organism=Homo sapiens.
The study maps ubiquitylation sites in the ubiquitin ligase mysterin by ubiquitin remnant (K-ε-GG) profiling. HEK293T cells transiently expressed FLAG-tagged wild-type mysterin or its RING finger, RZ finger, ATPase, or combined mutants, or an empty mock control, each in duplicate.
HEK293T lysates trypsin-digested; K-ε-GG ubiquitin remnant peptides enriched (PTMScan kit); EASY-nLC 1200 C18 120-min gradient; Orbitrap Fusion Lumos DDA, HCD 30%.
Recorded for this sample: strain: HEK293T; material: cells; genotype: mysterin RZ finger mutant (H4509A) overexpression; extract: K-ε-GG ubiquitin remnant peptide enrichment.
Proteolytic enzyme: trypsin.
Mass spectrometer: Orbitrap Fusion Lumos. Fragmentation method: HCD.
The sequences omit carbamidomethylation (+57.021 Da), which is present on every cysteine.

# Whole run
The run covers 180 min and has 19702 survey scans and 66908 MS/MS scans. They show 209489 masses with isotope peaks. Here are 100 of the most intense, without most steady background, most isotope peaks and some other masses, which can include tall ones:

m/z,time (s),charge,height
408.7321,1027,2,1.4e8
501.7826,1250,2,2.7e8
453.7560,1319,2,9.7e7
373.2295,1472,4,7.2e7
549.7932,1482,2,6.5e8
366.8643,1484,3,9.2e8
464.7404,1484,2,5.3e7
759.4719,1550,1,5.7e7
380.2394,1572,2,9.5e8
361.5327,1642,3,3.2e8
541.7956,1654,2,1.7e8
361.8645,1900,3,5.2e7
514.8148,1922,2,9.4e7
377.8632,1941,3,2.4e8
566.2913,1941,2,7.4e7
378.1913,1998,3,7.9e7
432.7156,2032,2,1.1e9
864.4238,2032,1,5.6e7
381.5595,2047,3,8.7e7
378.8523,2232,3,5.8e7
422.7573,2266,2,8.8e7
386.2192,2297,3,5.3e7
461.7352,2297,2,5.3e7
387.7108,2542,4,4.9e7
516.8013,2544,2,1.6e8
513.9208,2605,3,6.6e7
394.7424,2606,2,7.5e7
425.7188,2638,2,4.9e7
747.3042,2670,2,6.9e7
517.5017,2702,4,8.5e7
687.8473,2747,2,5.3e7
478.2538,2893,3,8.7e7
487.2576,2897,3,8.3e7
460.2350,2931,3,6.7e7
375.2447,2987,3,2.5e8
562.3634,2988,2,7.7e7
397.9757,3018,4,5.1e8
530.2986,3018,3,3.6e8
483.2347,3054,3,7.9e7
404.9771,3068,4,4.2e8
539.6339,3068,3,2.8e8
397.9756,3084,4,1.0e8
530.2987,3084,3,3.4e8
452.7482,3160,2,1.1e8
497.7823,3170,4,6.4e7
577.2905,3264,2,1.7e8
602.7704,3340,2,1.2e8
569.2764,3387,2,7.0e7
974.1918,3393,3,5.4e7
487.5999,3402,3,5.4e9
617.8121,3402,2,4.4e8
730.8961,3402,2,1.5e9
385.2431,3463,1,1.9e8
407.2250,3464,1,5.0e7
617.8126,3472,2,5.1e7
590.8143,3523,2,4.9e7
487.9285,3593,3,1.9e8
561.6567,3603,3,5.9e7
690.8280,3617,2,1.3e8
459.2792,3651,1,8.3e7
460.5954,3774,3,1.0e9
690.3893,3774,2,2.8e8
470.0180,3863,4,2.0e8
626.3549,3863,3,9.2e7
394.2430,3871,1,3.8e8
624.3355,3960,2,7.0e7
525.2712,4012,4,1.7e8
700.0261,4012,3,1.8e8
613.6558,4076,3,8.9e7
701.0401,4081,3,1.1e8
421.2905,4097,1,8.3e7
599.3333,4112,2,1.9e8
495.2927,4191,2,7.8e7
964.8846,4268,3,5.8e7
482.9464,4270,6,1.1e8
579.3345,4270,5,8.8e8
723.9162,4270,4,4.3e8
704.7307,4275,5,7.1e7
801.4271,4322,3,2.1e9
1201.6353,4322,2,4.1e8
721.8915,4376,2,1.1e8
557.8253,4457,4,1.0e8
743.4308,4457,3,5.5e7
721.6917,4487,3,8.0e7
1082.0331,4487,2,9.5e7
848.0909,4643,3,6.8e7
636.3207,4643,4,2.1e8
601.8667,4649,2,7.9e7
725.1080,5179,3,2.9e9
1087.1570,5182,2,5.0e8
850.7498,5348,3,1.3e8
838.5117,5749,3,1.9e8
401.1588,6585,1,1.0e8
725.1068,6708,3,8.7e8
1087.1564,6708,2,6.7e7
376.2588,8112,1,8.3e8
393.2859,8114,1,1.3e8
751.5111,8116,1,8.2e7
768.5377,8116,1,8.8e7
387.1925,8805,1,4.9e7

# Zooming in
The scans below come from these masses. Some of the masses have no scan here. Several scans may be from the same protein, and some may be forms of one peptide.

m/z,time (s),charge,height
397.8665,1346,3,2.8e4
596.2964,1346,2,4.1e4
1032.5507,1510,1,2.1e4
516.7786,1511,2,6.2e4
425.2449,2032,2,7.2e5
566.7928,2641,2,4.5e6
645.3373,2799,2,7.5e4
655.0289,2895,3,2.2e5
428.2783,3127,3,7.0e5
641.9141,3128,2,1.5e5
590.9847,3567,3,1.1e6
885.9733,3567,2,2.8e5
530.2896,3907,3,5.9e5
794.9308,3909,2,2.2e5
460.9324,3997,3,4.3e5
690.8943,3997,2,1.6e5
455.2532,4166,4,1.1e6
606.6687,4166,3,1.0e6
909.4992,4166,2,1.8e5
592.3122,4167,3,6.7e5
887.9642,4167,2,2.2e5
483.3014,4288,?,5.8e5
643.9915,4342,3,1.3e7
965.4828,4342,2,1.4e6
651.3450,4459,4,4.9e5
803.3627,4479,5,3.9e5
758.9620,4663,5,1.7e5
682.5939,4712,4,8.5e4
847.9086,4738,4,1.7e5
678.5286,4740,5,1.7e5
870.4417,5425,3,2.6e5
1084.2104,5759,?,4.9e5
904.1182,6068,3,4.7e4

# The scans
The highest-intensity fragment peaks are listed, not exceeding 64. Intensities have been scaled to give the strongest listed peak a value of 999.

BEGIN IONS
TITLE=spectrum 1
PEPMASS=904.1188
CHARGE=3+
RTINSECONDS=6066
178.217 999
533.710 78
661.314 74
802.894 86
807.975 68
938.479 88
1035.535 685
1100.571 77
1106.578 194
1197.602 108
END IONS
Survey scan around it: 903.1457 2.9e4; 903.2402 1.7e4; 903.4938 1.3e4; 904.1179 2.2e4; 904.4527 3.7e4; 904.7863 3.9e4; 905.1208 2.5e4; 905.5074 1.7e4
Hits:
1) (+42.01)-MNK(+114.04)LYIGNLSENAAPSDLESIFK [0.60]
Peak assignments: y8 938.48; y9 1035.54; y10 1106.58; b13 2+ 802.89

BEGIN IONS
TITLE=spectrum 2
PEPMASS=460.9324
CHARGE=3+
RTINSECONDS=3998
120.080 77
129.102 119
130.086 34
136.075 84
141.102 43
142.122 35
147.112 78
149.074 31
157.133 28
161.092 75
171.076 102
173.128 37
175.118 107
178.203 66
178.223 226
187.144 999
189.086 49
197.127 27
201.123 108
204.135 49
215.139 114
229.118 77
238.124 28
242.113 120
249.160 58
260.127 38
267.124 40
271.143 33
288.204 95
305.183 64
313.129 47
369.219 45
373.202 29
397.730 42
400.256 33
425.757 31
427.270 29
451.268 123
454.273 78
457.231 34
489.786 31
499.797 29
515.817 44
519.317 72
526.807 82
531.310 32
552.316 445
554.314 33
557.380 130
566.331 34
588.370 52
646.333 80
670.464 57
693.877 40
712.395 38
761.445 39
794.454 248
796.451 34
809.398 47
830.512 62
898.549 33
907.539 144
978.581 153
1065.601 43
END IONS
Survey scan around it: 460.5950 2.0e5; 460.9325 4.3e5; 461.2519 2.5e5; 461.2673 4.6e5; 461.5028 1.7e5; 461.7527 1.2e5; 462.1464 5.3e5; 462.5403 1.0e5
Hits:
1) TITSALK(+114.04)TYLR [0.99]
Peak assignments: y1 175.12; y2 288.20; y3 451.27; y4 552.32; y5 794.45; y5 2+ 397.73; y6 907.54; y6 2+ 454.27; y7 978.58; y7 2+ 489.79; y8 1065.60; b2 215.14; b2-H2O 197.13; a2 187.14; int(TS-CO) 161.09; int(TS-H2O) 171.08; int(TS) 189.09; int(TSA-H2O) 242.11; int(TSA) 260.13; int(ALK(+114.04)) 427.27; Y immonium 136.08

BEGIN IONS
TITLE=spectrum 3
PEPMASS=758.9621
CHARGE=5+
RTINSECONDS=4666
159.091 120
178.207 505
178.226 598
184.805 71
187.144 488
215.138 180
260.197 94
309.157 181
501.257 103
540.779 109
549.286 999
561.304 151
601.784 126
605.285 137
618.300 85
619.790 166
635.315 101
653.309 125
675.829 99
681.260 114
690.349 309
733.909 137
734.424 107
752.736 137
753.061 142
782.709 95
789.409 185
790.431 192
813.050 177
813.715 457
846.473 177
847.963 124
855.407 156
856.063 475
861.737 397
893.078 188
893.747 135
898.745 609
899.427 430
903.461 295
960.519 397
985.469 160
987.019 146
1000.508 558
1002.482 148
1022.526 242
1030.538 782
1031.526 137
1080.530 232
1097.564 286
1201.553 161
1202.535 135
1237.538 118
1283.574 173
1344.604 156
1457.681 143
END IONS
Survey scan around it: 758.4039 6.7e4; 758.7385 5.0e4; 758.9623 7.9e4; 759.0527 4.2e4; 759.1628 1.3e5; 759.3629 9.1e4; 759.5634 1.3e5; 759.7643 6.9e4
Hits:
1) MDRYDK(+114.04)SNILWDKEHIYDEQPPNVEEWVK [0.85]
Peak assignments: y4 561.30; y5 690.35; y6 789.41; y7 903.46; y8 1000.51; y9 1097.56; y9 2+ 549.29; b5 681.26; b10 2+ 675.83; b18 3+ 813.05; b19 2+ 1283.57; b19 3+ 856.06; b20 3+ 898.75; y9-NH3 1080.53; y9-NH3 2+ 540.78; int(PPN) 309.16; W immonium 159.09

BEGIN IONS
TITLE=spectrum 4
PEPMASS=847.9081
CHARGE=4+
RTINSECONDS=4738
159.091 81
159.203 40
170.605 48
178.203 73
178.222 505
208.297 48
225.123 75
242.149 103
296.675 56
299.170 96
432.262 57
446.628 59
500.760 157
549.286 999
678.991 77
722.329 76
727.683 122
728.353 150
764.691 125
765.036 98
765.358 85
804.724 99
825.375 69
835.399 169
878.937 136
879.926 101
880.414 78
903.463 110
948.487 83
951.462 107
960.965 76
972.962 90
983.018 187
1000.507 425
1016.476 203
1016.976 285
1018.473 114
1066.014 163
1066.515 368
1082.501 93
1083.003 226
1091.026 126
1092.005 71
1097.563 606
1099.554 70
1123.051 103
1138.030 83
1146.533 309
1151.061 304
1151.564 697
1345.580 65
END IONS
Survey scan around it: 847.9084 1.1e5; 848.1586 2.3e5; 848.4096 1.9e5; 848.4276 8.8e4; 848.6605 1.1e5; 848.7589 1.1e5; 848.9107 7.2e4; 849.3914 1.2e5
Compared with scan 3, the neutral mass is about 402.17 Da lighter. Recurring here: that scan's y7, y8, y9 and y9 2+. Moved by the same mass, divided by the ion's charge: scan 3's b18 3+ to 678.99 (b15 3+ here), b19 2+ to 1082.50 (b16 2+ here), b20 3+ to 764.69 (b17 3+ here).
Hits:
1) YDK(+114.04)SNILWDKEHIYDEQPPNVEEWVK [0.90]
Peak assignments: y3 432.26; y7 903.46; y8 1000.51; y8 2+ 500.76; y9 1097.56; y9 2+ 549.29; b6 835.40; b7 948.49; b13 2+ 878.94; b15 3+ 678.99; b16 2+ 1082.50; b17 2+ 1146.53; b17 3+ 764.69; b14-H2O 2+ 951.46; b17-NH3 2+ 1138.03; W immonium 159.09; b16 2+ M+1 1083.00

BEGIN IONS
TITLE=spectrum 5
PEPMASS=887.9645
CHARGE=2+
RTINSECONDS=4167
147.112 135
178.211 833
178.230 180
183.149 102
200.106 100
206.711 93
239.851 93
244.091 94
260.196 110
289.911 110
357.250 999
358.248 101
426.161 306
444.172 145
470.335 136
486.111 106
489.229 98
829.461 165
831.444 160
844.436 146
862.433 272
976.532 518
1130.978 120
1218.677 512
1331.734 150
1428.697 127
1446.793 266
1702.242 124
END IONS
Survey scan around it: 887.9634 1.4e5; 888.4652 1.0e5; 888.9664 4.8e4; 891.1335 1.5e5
Hits:
1) EAQDIK(+114.04)FTEEIPLK [0.99]
Peak assignments: y1 147.11; y2 260.20; y3 357.25; y4 470.34; y7 829.46; y8 976.53; y9 1218.68; y10 1331.73; y11 1446.79; b4 444.17; b4-H2O 426.16; int(QD) 244.09

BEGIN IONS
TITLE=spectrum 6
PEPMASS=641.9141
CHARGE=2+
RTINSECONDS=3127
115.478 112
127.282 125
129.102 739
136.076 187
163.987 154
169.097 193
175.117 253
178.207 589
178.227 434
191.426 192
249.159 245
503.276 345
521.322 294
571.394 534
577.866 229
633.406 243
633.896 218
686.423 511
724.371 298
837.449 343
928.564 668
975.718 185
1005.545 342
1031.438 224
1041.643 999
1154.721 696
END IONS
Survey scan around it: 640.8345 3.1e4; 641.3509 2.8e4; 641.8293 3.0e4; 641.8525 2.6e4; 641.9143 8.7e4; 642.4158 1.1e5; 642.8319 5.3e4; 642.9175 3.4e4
Hits:
1) KLIK(+114.04)DGLIIR [0.99]
Peak assignments: y1 175.12; y5 571.39; y6 686.42; y7 928.56; y8 1041.64; y8 2+ 521.32; y9 1154.72; y9 2+ 577.87; prec-NH3 2+ 633.41

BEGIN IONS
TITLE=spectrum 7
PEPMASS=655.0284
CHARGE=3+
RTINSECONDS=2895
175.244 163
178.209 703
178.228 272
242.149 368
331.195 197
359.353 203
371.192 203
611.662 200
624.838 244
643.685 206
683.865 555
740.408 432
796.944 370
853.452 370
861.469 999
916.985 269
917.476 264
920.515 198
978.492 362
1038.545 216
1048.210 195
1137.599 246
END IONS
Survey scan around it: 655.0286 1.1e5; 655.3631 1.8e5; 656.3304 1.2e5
Hits:
1) IQEILTQVK(+114.04)QHQQQK [0.65]
2) IQEILTQVKQHQQQK(+114.04) [0.25]
The peaks do not settle the modification site.
Peak assignments, assuming the first: y7 1038.55; y8 1137.60; y10 2+ 683.87; y11 2+ 740.41; y12 2+ 796.94; y13 2+ 861.47; b2 242.15; b3 371.19; y9-NH3 2+ 624.84; y14-NH3 2+ 916.99

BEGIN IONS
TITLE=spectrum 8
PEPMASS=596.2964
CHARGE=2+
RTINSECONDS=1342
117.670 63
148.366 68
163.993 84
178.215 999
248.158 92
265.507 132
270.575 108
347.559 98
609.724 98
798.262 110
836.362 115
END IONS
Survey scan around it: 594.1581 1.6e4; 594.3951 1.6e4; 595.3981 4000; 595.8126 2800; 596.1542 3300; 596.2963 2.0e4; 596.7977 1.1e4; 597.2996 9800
Hits:
1) K(+114.04)IEQDTDTK [0.90]
Peak assignments: y2 248.16; y7 836.36

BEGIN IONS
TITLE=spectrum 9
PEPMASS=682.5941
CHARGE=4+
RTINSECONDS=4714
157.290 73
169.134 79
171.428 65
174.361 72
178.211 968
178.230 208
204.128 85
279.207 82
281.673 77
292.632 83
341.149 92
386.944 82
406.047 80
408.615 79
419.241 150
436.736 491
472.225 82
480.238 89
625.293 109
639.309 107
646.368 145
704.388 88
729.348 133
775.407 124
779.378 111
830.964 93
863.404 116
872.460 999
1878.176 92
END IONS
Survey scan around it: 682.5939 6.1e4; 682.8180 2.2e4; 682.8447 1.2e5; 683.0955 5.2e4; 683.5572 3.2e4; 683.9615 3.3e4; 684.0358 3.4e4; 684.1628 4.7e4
Hits: none found

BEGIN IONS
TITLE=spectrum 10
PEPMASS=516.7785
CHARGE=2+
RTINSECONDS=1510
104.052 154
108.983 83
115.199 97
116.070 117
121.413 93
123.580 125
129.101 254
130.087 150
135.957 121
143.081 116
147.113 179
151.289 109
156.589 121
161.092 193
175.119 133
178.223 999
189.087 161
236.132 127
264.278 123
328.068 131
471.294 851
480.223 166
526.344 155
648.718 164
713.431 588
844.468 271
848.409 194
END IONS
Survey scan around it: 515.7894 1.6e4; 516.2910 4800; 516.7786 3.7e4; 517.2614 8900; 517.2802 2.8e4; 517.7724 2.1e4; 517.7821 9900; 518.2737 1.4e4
Hits:
1) STMK(+114.04)PVQK [0.98]
Peak assignments: y1 147.11; y4 471.29; y5 713.43; y6 844.47; b2 189.09; y1-H2O 129.10; y1-NH3 130.09; a2 161.09; M immonium 104.05

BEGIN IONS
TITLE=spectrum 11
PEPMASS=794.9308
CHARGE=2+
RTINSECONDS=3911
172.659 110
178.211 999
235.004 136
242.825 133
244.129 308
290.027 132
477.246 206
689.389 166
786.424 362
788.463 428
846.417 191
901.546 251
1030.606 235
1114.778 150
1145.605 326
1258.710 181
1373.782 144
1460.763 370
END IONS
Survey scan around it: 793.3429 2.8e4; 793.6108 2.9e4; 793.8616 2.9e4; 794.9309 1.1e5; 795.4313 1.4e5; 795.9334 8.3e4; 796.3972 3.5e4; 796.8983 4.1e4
Hits:
1) KSDIDEIVLVGGSTR [0.99]
Peak assignments: y5 477.25; y7 689.39; y8 788.46; y9 901.55; y10 1030.61; y11 1145.61; y12 1258.71; y14 1460.76; prec-NH3 2+ 786.42

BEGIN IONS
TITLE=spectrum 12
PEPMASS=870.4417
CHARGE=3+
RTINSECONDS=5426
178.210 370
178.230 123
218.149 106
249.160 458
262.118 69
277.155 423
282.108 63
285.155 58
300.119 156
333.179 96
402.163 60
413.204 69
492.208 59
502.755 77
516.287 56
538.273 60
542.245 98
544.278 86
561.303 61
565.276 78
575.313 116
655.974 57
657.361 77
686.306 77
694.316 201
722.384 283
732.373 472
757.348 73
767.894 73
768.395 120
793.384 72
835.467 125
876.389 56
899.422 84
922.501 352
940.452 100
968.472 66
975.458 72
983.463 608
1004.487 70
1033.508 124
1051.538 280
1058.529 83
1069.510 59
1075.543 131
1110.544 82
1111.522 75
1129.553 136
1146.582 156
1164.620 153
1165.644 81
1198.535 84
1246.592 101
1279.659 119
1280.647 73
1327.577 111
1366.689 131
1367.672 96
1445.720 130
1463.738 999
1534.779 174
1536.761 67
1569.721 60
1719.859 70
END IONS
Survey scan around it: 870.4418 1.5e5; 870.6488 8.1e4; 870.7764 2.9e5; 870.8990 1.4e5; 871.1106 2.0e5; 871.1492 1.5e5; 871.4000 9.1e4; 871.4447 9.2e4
Hits:
1) LYIGNLSENAAPSDLESIFK(+114.04)DAK [0.99]
Peak assignments: y2 218.15; y3 333.18; y4 575.31; y5 722.38; y6 835.47; y7 922.50; y8 1051.54; y9 1164.62; y10 1279.66; y11 1366.69; y12 1463.74; y12 2+ 732.37; y13 1534.78; y13 2+ 767.89; y15 1719.86; y17 2+ 968.47; y20 2+ 1110.54; b2 277.16; b5 561.30; b10 1075.54; b11 1146.58; y12-H2O 1445.72; b5-NH3 544.28; b6-NH3 657.36; b11-NH3 1129.55; a2 249.16; int(PSD-H2O) 282.11; int(IGN) 285.16; int(PSD) 300.12; int(SENA) 402.16; int(PSDL) 413.20; int(PSDLE) 542.25; y13 2+ M+1 768.40

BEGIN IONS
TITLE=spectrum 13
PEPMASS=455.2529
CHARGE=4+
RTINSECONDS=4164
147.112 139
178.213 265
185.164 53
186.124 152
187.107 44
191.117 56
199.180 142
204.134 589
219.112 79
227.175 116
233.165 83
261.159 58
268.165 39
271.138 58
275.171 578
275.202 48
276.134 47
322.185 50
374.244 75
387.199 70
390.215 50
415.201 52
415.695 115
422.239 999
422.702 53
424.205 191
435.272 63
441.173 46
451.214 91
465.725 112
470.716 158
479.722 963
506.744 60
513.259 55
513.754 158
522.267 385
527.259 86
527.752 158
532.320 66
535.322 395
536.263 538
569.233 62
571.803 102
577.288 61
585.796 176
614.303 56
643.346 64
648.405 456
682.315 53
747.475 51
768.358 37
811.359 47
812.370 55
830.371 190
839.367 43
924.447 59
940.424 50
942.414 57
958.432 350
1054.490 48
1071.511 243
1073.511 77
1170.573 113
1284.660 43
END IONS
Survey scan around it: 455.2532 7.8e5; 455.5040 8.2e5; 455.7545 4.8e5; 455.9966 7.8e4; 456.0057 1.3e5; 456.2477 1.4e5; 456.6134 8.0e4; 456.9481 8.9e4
Hits:
1) FK(+114.04)SHTDQLVLIFAGK [0.99]
Peak assignments: y1 147.11; y2 204.13; y3 275.17; y4 422.24; y5 535.32; y5 2+ 268.17; y6 648.41; y7 747.48; y7 2+ 374.24; b2 390.22; b4 614.30; b6 830.37; b6 2+ 415.70; b7 958.43; b7 2+ 479.72; b8 1071.51; b8 2+ 536.26; b9 2+ 585.80; y2-H2O 186.12; y2-NH3 187.11; b6-H2O 812.37; b7-H2O 940.42; b7-H2O 2+ 470.72; b8-NH3 1054.49; b8-H2O 2+ 527.26; b8-NH3 2+ 527.75; b9-NH3 2+ 577.29; int(FA-CO) 191.12; int(LI-CO) 199.18; int(FA) 219.11; int(LI) 227.18; int(IF-CO) 233.17; int(IF) 261.16; int(FAG) 276.13; int(SHTD) 441.17

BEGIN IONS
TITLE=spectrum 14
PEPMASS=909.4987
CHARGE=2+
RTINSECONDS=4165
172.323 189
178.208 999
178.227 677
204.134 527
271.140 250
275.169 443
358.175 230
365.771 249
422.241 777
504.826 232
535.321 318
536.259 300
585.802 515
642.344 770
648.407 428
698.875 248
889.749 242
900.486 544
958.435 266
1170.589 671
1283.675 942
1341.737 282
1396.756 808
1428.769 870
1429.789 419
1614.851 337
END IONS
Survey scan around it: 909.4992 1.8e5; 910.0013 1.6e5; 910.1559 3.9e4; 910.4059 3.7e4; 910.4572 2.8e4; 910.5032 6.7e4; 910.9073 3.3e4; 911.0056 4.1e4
Same neutral mass as scan 13, in a different charge state and at about the same time. Shared peaks include that scan's b7, b8 2+, b9 2+, y2, y3, y4, y5 and y6.
Hits:
1) FK(+114.04)SHTDQLVLIFAGK [0.99]
Peak assignments: y2 204.13; y3 275.17; y4 422.24; y5 535.32; y6 648.41; y12 1341.74; y13 1428.77; b7 958.44; b8 2+ 536.26; b9 1170.59; b9 2+ 585.80; b10 1283.68; b10 2+ 642.34; b11 1396.76; b11 2+ 698.88; b13 1614.85; prec-H2O 2+ 900.49

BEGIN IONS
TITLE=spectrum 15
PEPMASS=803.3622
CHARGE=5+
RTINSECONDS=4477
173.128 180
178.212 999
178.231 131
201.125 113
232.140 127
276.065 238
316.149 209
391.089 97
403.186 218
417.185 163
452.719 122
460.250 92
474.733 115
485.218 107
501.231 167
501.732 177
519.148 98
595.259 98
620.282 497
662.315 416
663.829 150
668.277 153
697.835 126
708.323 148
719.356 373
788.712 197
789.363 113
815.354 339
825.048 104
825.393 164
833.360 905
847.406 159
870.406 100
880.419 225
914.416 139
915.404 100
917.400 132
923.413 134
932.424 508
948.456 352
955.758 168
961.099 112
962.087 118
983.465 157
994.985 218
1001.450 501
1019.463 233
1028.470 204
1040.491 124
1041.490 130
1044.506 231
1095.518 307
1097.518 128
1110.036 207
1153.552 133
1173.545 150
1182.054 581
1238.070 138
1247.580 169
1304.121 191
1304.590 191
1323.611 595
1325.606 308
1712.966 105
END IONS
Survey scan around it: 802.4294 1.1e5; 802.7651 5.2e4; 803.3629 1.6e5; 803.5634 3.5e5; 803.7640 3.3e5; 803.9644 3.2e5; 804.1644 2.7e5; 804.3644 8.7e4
Hits:
1) EAFHSNFVSLDCDQGSMVTQHGK(+114.04)PMFTQVCVEGR [0.99]
Peak assignments: y2 232.14; y4 460.25; y5 620.28; y6 719.36; y7 847.41; y8 948.46; y8 2+ 474.73; y9 1095.52; y11 1323.61; y11 2+ 662.32; y14 2+ 880.42; y16 2+ 994.99; y17 2+ 1044.51; y18 2+ 1110.04; y19 2+ 1153.55; y20 2+ 1182.05; y24 3+ 961.10; b4 485.22; b7 833.36; b7 2+ 417.19; b8 932.42; b9 1019.46; b11 1247.58; y20-NH3 2+ 1173.55; b6-H2O 668.28; b7-H2O 815.35; b8-H2O 914.42; b8-NH3 915.40; b9-H2O 1001.45; b9-H2O 2+ 501.23; int(SL-CO) 173.13; int(SL) 201.13; int(DC) 276.07; int(SLD) 316.15; int(DCDQ) 519.15; b9-H2O 2+ M+1 501.73

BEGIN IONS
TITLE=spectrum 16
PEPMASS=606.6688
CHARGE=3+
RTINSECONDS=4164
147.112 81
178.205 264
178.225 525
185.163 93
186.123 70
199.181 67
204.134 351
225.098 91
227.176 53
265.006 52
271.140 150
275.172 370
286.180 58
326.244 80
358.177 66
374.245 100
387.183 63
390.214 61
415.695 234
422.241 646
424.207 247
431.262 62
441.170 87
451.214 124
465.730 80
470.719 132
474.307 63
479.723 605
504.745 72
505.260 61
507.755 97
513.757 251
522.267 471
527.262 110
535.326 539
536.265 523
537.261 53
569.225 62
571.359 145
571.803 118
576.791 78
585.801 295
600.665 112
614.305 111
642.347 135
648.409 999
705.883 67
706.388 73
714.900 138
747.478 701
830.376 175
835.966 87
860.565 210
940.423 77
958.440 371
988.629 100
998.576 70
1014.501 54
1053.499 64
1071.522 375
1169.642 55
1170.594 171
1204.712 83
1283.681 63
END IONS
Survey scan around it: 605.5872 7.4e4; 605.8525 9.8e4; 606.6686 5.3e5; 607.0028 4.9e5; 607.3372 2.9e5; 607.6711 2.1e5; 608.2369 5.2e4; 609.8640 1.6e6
The same neutral mass as scan 14, at another charge and at about the same time. Shared peaks include scan 14's b9 2+, b10, b10 2+, y2, y3, y4, y5 and y6.
Hits:
1) FK(+114.04)SHTDQLVLIFAGK [0.99]
Peak assignments: y1 147.11; y2 204.13; y3 275.17; y4 422.24; y5 535.33; y6 648.41; y7 747.48; y7 2+ 374.25; y8 860.57; y9 988.63; y11 1204.71; y13 2+ 714.90; y14 2+ 835.97; b2 390.21; b4 614.31; b5 2+ 358.18; b6 830.38; b6 2+ 415.70; b7 958.44; b7 2+ 479.72; b8 1071.52; b8 2+ 536.27; b9 1170.59; b9 2+ 585.80; b10 1283.68; b10 2+ 642.35; y2-H2O 186.12; y13-H2O 2+ 705.88; y13-NH3 2+ 706.39; b7-H2O 940.42; b7-H2O 2+ 470.72; b8-H2O 2+ 527.26; b9-H2O 2+ 576.79; prec-H2O 3+ 600.67; int(LI-CO) 199.18; int(SH) 225.10; int(LI) 227.18; int(LVL) 326.24; int(SHTD) 441.17

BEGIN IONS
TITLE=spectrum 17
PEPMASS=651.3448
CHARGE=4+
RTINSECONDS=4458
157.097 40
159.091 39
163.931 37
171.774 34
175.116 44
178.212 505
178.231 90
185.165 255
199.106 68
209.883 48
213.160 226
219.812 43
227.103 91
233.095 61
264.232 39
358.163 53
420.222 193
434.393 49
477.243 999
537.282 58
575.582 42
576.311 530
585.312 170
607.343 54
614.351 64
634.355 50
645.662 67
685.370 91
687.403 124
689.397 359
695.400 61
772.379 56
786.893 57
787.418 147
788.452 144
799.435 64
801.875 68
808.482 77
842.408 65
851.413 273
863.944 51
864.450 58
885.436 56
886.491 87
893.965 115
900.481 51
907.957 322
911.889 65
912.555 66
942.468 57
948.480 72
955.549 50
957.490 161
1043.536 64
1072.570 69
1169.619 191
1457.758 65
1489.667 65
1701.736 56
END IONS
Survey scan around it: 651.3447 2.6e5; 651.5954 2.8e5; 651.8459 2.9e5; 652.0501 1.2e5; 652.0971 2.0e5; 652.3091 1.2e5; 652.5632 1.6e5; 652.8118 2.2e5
Hits:
1) VLEDSDLKK(+114.04)SDIDEIVLVGGSTR [0.60]
2) VLEDSDLK(+114.04)KSDIDEIVLVGGSTR [0.40]
The peaks do not settle the modification site.
Peak assignments, assuming the first: y1 175.12; y4 420.22; y5 477.24; y6 576.31; y7 689.40; b2 213.16; b7 772.38; b8 900.48; b12 1457.76; b13 2+ 786.89; b14 2+ 851.41; b15 2+ 907.96; b16 2+ 957.49; b14-H2O 2+ 842.41; b16-H2O 2+ 948.48; a2 185.17; int(VG) 157.10; int(LED) 358.16

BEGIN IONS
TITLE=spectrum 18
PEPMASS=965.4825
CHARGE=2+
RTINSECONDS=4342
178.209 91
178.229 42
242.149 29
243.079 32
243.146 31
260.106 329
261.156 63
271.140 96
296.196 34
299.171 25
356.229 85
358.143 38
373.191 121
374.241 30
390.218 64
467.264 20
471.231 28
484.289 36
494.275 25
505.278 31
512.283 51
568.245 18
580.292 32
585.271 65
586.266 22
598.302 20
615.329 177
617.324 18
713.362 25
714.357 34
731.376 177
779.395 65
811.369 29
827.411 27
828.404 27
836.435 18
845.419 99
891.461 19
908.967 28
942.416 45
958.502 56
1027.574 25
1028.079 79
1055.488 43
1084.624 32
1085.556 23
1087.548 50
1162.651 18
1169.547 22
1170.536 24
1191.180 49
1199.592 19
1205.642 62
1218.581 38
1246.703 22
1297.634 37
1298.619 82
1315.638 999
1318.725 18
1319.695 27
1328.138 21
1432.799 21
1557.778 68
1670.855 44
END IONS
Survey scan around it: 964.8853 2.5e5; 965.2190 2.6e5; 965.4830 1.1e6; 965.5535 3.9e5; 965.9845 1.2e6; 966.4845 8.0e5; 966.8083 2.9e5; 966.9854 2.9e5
Hits:
1) MQLK(+114.04)PMEINPEMLNK [0.99]
Peak assignments: y2 261.16; y3 374.24; y4 505.28; y6 731.38; y7 845.42; y8 958.50; y9 1087.55; y10 1218.58; y11 1315.64; y12 1557.78; y12 2+ 779.40; y13 1670.86; b2 260.11; b3 373.19; b4 615.33; b8 1085.56; b9 1199.59; y2-H2O 243.15; y3-H2O 356.23; y6-H2O 713.36; y7-H2O 827.41; y11-H2O 1297.63; y11-NH3 1298.62; b2-NH3 243.08; b4-NH3 598.30; int(QL) 242.15; int(PME) 358.14; int(PMEI) 471.23; int(QLK(+114.04)) 484.29; int(PMEIN) 585.27

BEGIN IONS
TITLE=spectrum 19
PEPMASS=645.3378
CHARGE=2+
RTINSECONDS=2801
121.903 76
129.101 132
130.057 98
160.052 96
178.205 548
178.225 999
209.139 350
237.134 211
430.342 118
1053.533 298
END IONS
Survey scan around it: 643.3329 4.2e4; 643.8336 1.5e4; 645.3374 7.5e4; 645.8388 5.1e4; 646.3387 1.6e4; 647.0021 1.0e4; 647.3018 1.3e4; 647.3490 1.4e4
Hits:
1) HVSDLK(+114.04)FAMK [0.60]
Peak assignments: y8 1053.53; b2 237.13; y1-H2O 129.10; a2 209.14

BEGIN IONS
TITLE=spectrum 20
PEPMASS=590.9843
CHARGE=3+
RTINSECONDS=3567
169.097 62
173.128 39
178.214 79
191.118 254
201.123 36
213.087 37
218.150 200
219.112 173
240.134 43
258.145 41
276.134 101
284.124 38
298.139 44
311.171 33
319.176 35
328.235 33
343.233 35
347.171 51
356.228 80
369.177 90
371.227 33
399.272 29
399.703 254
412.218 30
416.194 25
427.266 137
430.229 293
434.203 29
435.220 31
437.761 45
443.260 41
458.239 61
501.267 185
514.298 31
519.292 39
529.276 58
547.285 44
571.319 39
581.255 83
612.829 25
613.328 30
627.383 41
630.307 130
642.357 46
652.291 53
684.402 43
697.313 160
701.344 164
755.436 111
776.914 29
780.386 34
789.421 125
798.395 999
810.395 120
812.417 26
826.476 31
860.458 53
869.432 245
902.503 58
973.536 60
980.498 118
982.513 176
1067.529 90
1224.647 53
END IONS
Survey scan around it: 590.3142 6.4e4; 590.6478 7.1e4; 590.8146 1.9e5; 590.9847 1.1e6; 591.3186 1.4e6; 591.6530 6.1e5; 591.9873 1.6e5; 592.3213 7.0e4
Hits:
1) FAGASIK(+114.04)IAPAEAPDAK [0.99]
Peak assignments: y2 218.15; y4 430.23; y5 501.27; y6 630.31; y7 701.34; y8 798.40; y8 2+ 399.70; y9 869.43; y9 2+ 435.22; y10 982.51; y11 1224.65; y11 2+ 612.83; y15 2+ 776.91; b2 219.11; b3 276.13; b4 347.17; b5 434.20; b6 547.29; b7 789.42; b8 902.50; b9 973.54; b11 2+ 571.32; y2-NH3 201.12; y4-H2O 412.22; y8-H2O 780.39; b5-H2O 416.19; b6-H2O 529.28; a2 191.12; a4 319.18; a6 519.29; int(AP) 169.10; int(PD) 213.09; int(APA) 240.13; int(APD) 284.12; int(PAE) 298.14; int(IK(+114.04)-CO) 328.24; int(IK(+114.04)) 356.23; int(APAE) 369.18; int(K(+114.04)IA) 427.27; int(SIK(+114.04)) 443.26; int(ASIK(+114.04)) 514.30; int(PAEAPD) 581.26; y11 2+ M+1 613.33
Another precursor seems to contribute: ISGLIYEETR/2 at m/z 590.81, with b3 258.15; b4 371.23; y5 697.31; y6 810.40; y8 980.50; y9 1067.53

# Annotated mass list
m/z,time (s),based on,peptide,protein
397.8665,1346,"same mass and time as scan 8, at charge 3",K(+114.04)IEQDTDTK,IGF2BP3
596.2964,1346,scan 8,K(+114.04)IEQDTDTK,IGF2BP3
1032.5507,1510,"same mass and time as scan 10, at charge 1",STMK(+114.04)PVQK,HSPA5
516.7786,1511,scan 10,STMK(+114.04)PVQK,HSPA5
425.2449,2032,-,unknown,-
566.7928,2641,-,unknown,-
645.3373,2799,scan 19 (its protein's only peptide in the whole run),HVSDLK(+114.04)FAMK (uncertain),"GNPAT, if the peptide is right (rests on one peptide)"
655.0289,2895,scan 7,IQEILTQVK(+114.04)QHQQQK (site uncertain),IGF2BP3
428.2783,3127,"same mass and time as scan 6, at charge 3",KLIK(+114.04)DGLIIR,RPL19
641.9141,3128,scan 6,KLIK(+114.04)DGLIIR,RPL19
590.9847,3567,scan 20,FAGASIK(+114.04)IAPAEAPDAK,IGF2BP3
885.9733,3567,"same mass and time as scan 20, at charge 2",FAGASIK(+114.04)IAPAEAPDAK,IGF2BP3
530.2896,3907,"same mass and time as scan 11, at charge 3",KSDIDEIVLVGGSTR,HSPA5
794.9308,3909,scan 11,KSDIDEIVLVGGSTR,HSPA5
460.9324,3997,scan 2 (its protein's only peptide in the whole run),TITSALK(+114.04)TYLR,ARHGAP26 (rests on one peptide)
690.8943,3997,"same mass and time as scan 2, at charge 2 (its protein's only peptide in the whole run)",TITSALK(+114.04)TYLR,ARHGAP26 (rests on one peptide)
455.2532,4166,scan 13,FK(+114.04)SHTDQLVLIFAGK,UBQLN1
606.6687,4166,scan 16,FK(+114.04)SHTDQLVLIFAGK,UBQLN1
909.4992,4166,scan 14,FK(+114.04)SHTDQLVLIFAGK,UBQLN1
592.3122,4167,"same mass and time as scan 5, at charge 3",EAQDIK(+114.04)FTEEIPLK,IGF2BP3
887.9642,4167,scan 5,EAQDIK(+114.04)FTEEIPLK,IGF2BP3
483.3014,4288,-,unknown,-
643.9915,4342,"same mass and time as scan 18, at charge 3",MQLK(+114.04)PMEINPEMLNK,UCHL1
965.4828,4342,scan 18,MQLK(+114.04)PMEINPEMLNK,UCHL1
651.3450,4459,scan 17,VLEDSDLKK(+114.04)SDIDEIVLVGGSTR (site uncertain),HSPA5
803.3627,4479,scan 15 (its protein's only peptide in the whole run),EAFHSNFVSLDCDQGSMVTQHGK(+114.04)PMFTQVCVEGR,LDB1 (rests on one peptide)
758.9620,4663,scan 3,MDRYDK(+114.04)SNILWDKEHIYDEQPPNVEEWVK,OCLN
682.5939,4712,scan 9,unknown,-
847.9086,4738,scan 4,YDK(+114.04)SNILWDKEHIYDEQPPNVEEWVK,OCLN
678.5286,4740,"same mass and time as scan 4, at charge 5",YDK(+114.04)SNILWDKEHIYDEQPPNVEEWVK,OCLN
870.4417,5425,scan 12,LYIGNLSENAAPSDLESIFK(+114.04)DAK,IGF2BP3
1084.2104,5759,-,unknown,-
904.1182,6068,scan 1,(+42.01)-MNK(+114.04)LYIGNLSENAAPSDLESIFK (uncertain),"IGF2BP3, if the peptide is right"

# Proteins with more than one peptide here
- Scans 3 and 4: 2 peptides of Occludin (OCLN, Q16625). These scans cover residues 271-299 of its 522 residues.
- Scans 5, 7, 8, 12 and 20: 5 peptides of Insulin-like growth factor 2 mRNA-binding protein 3 (IGF2BP3, O00425). These scans cover residues 4-26, 267-280, 301-309, 434-450 and 553-567 of its 579 residues. Scan 1 may belong here too.
- Scans 10, 11 and 17: 3 peptides of Endoplasmic reticulum chaperone BiP (HSPA5, P11021). These scans cover residues 337-367 of its 654 residues.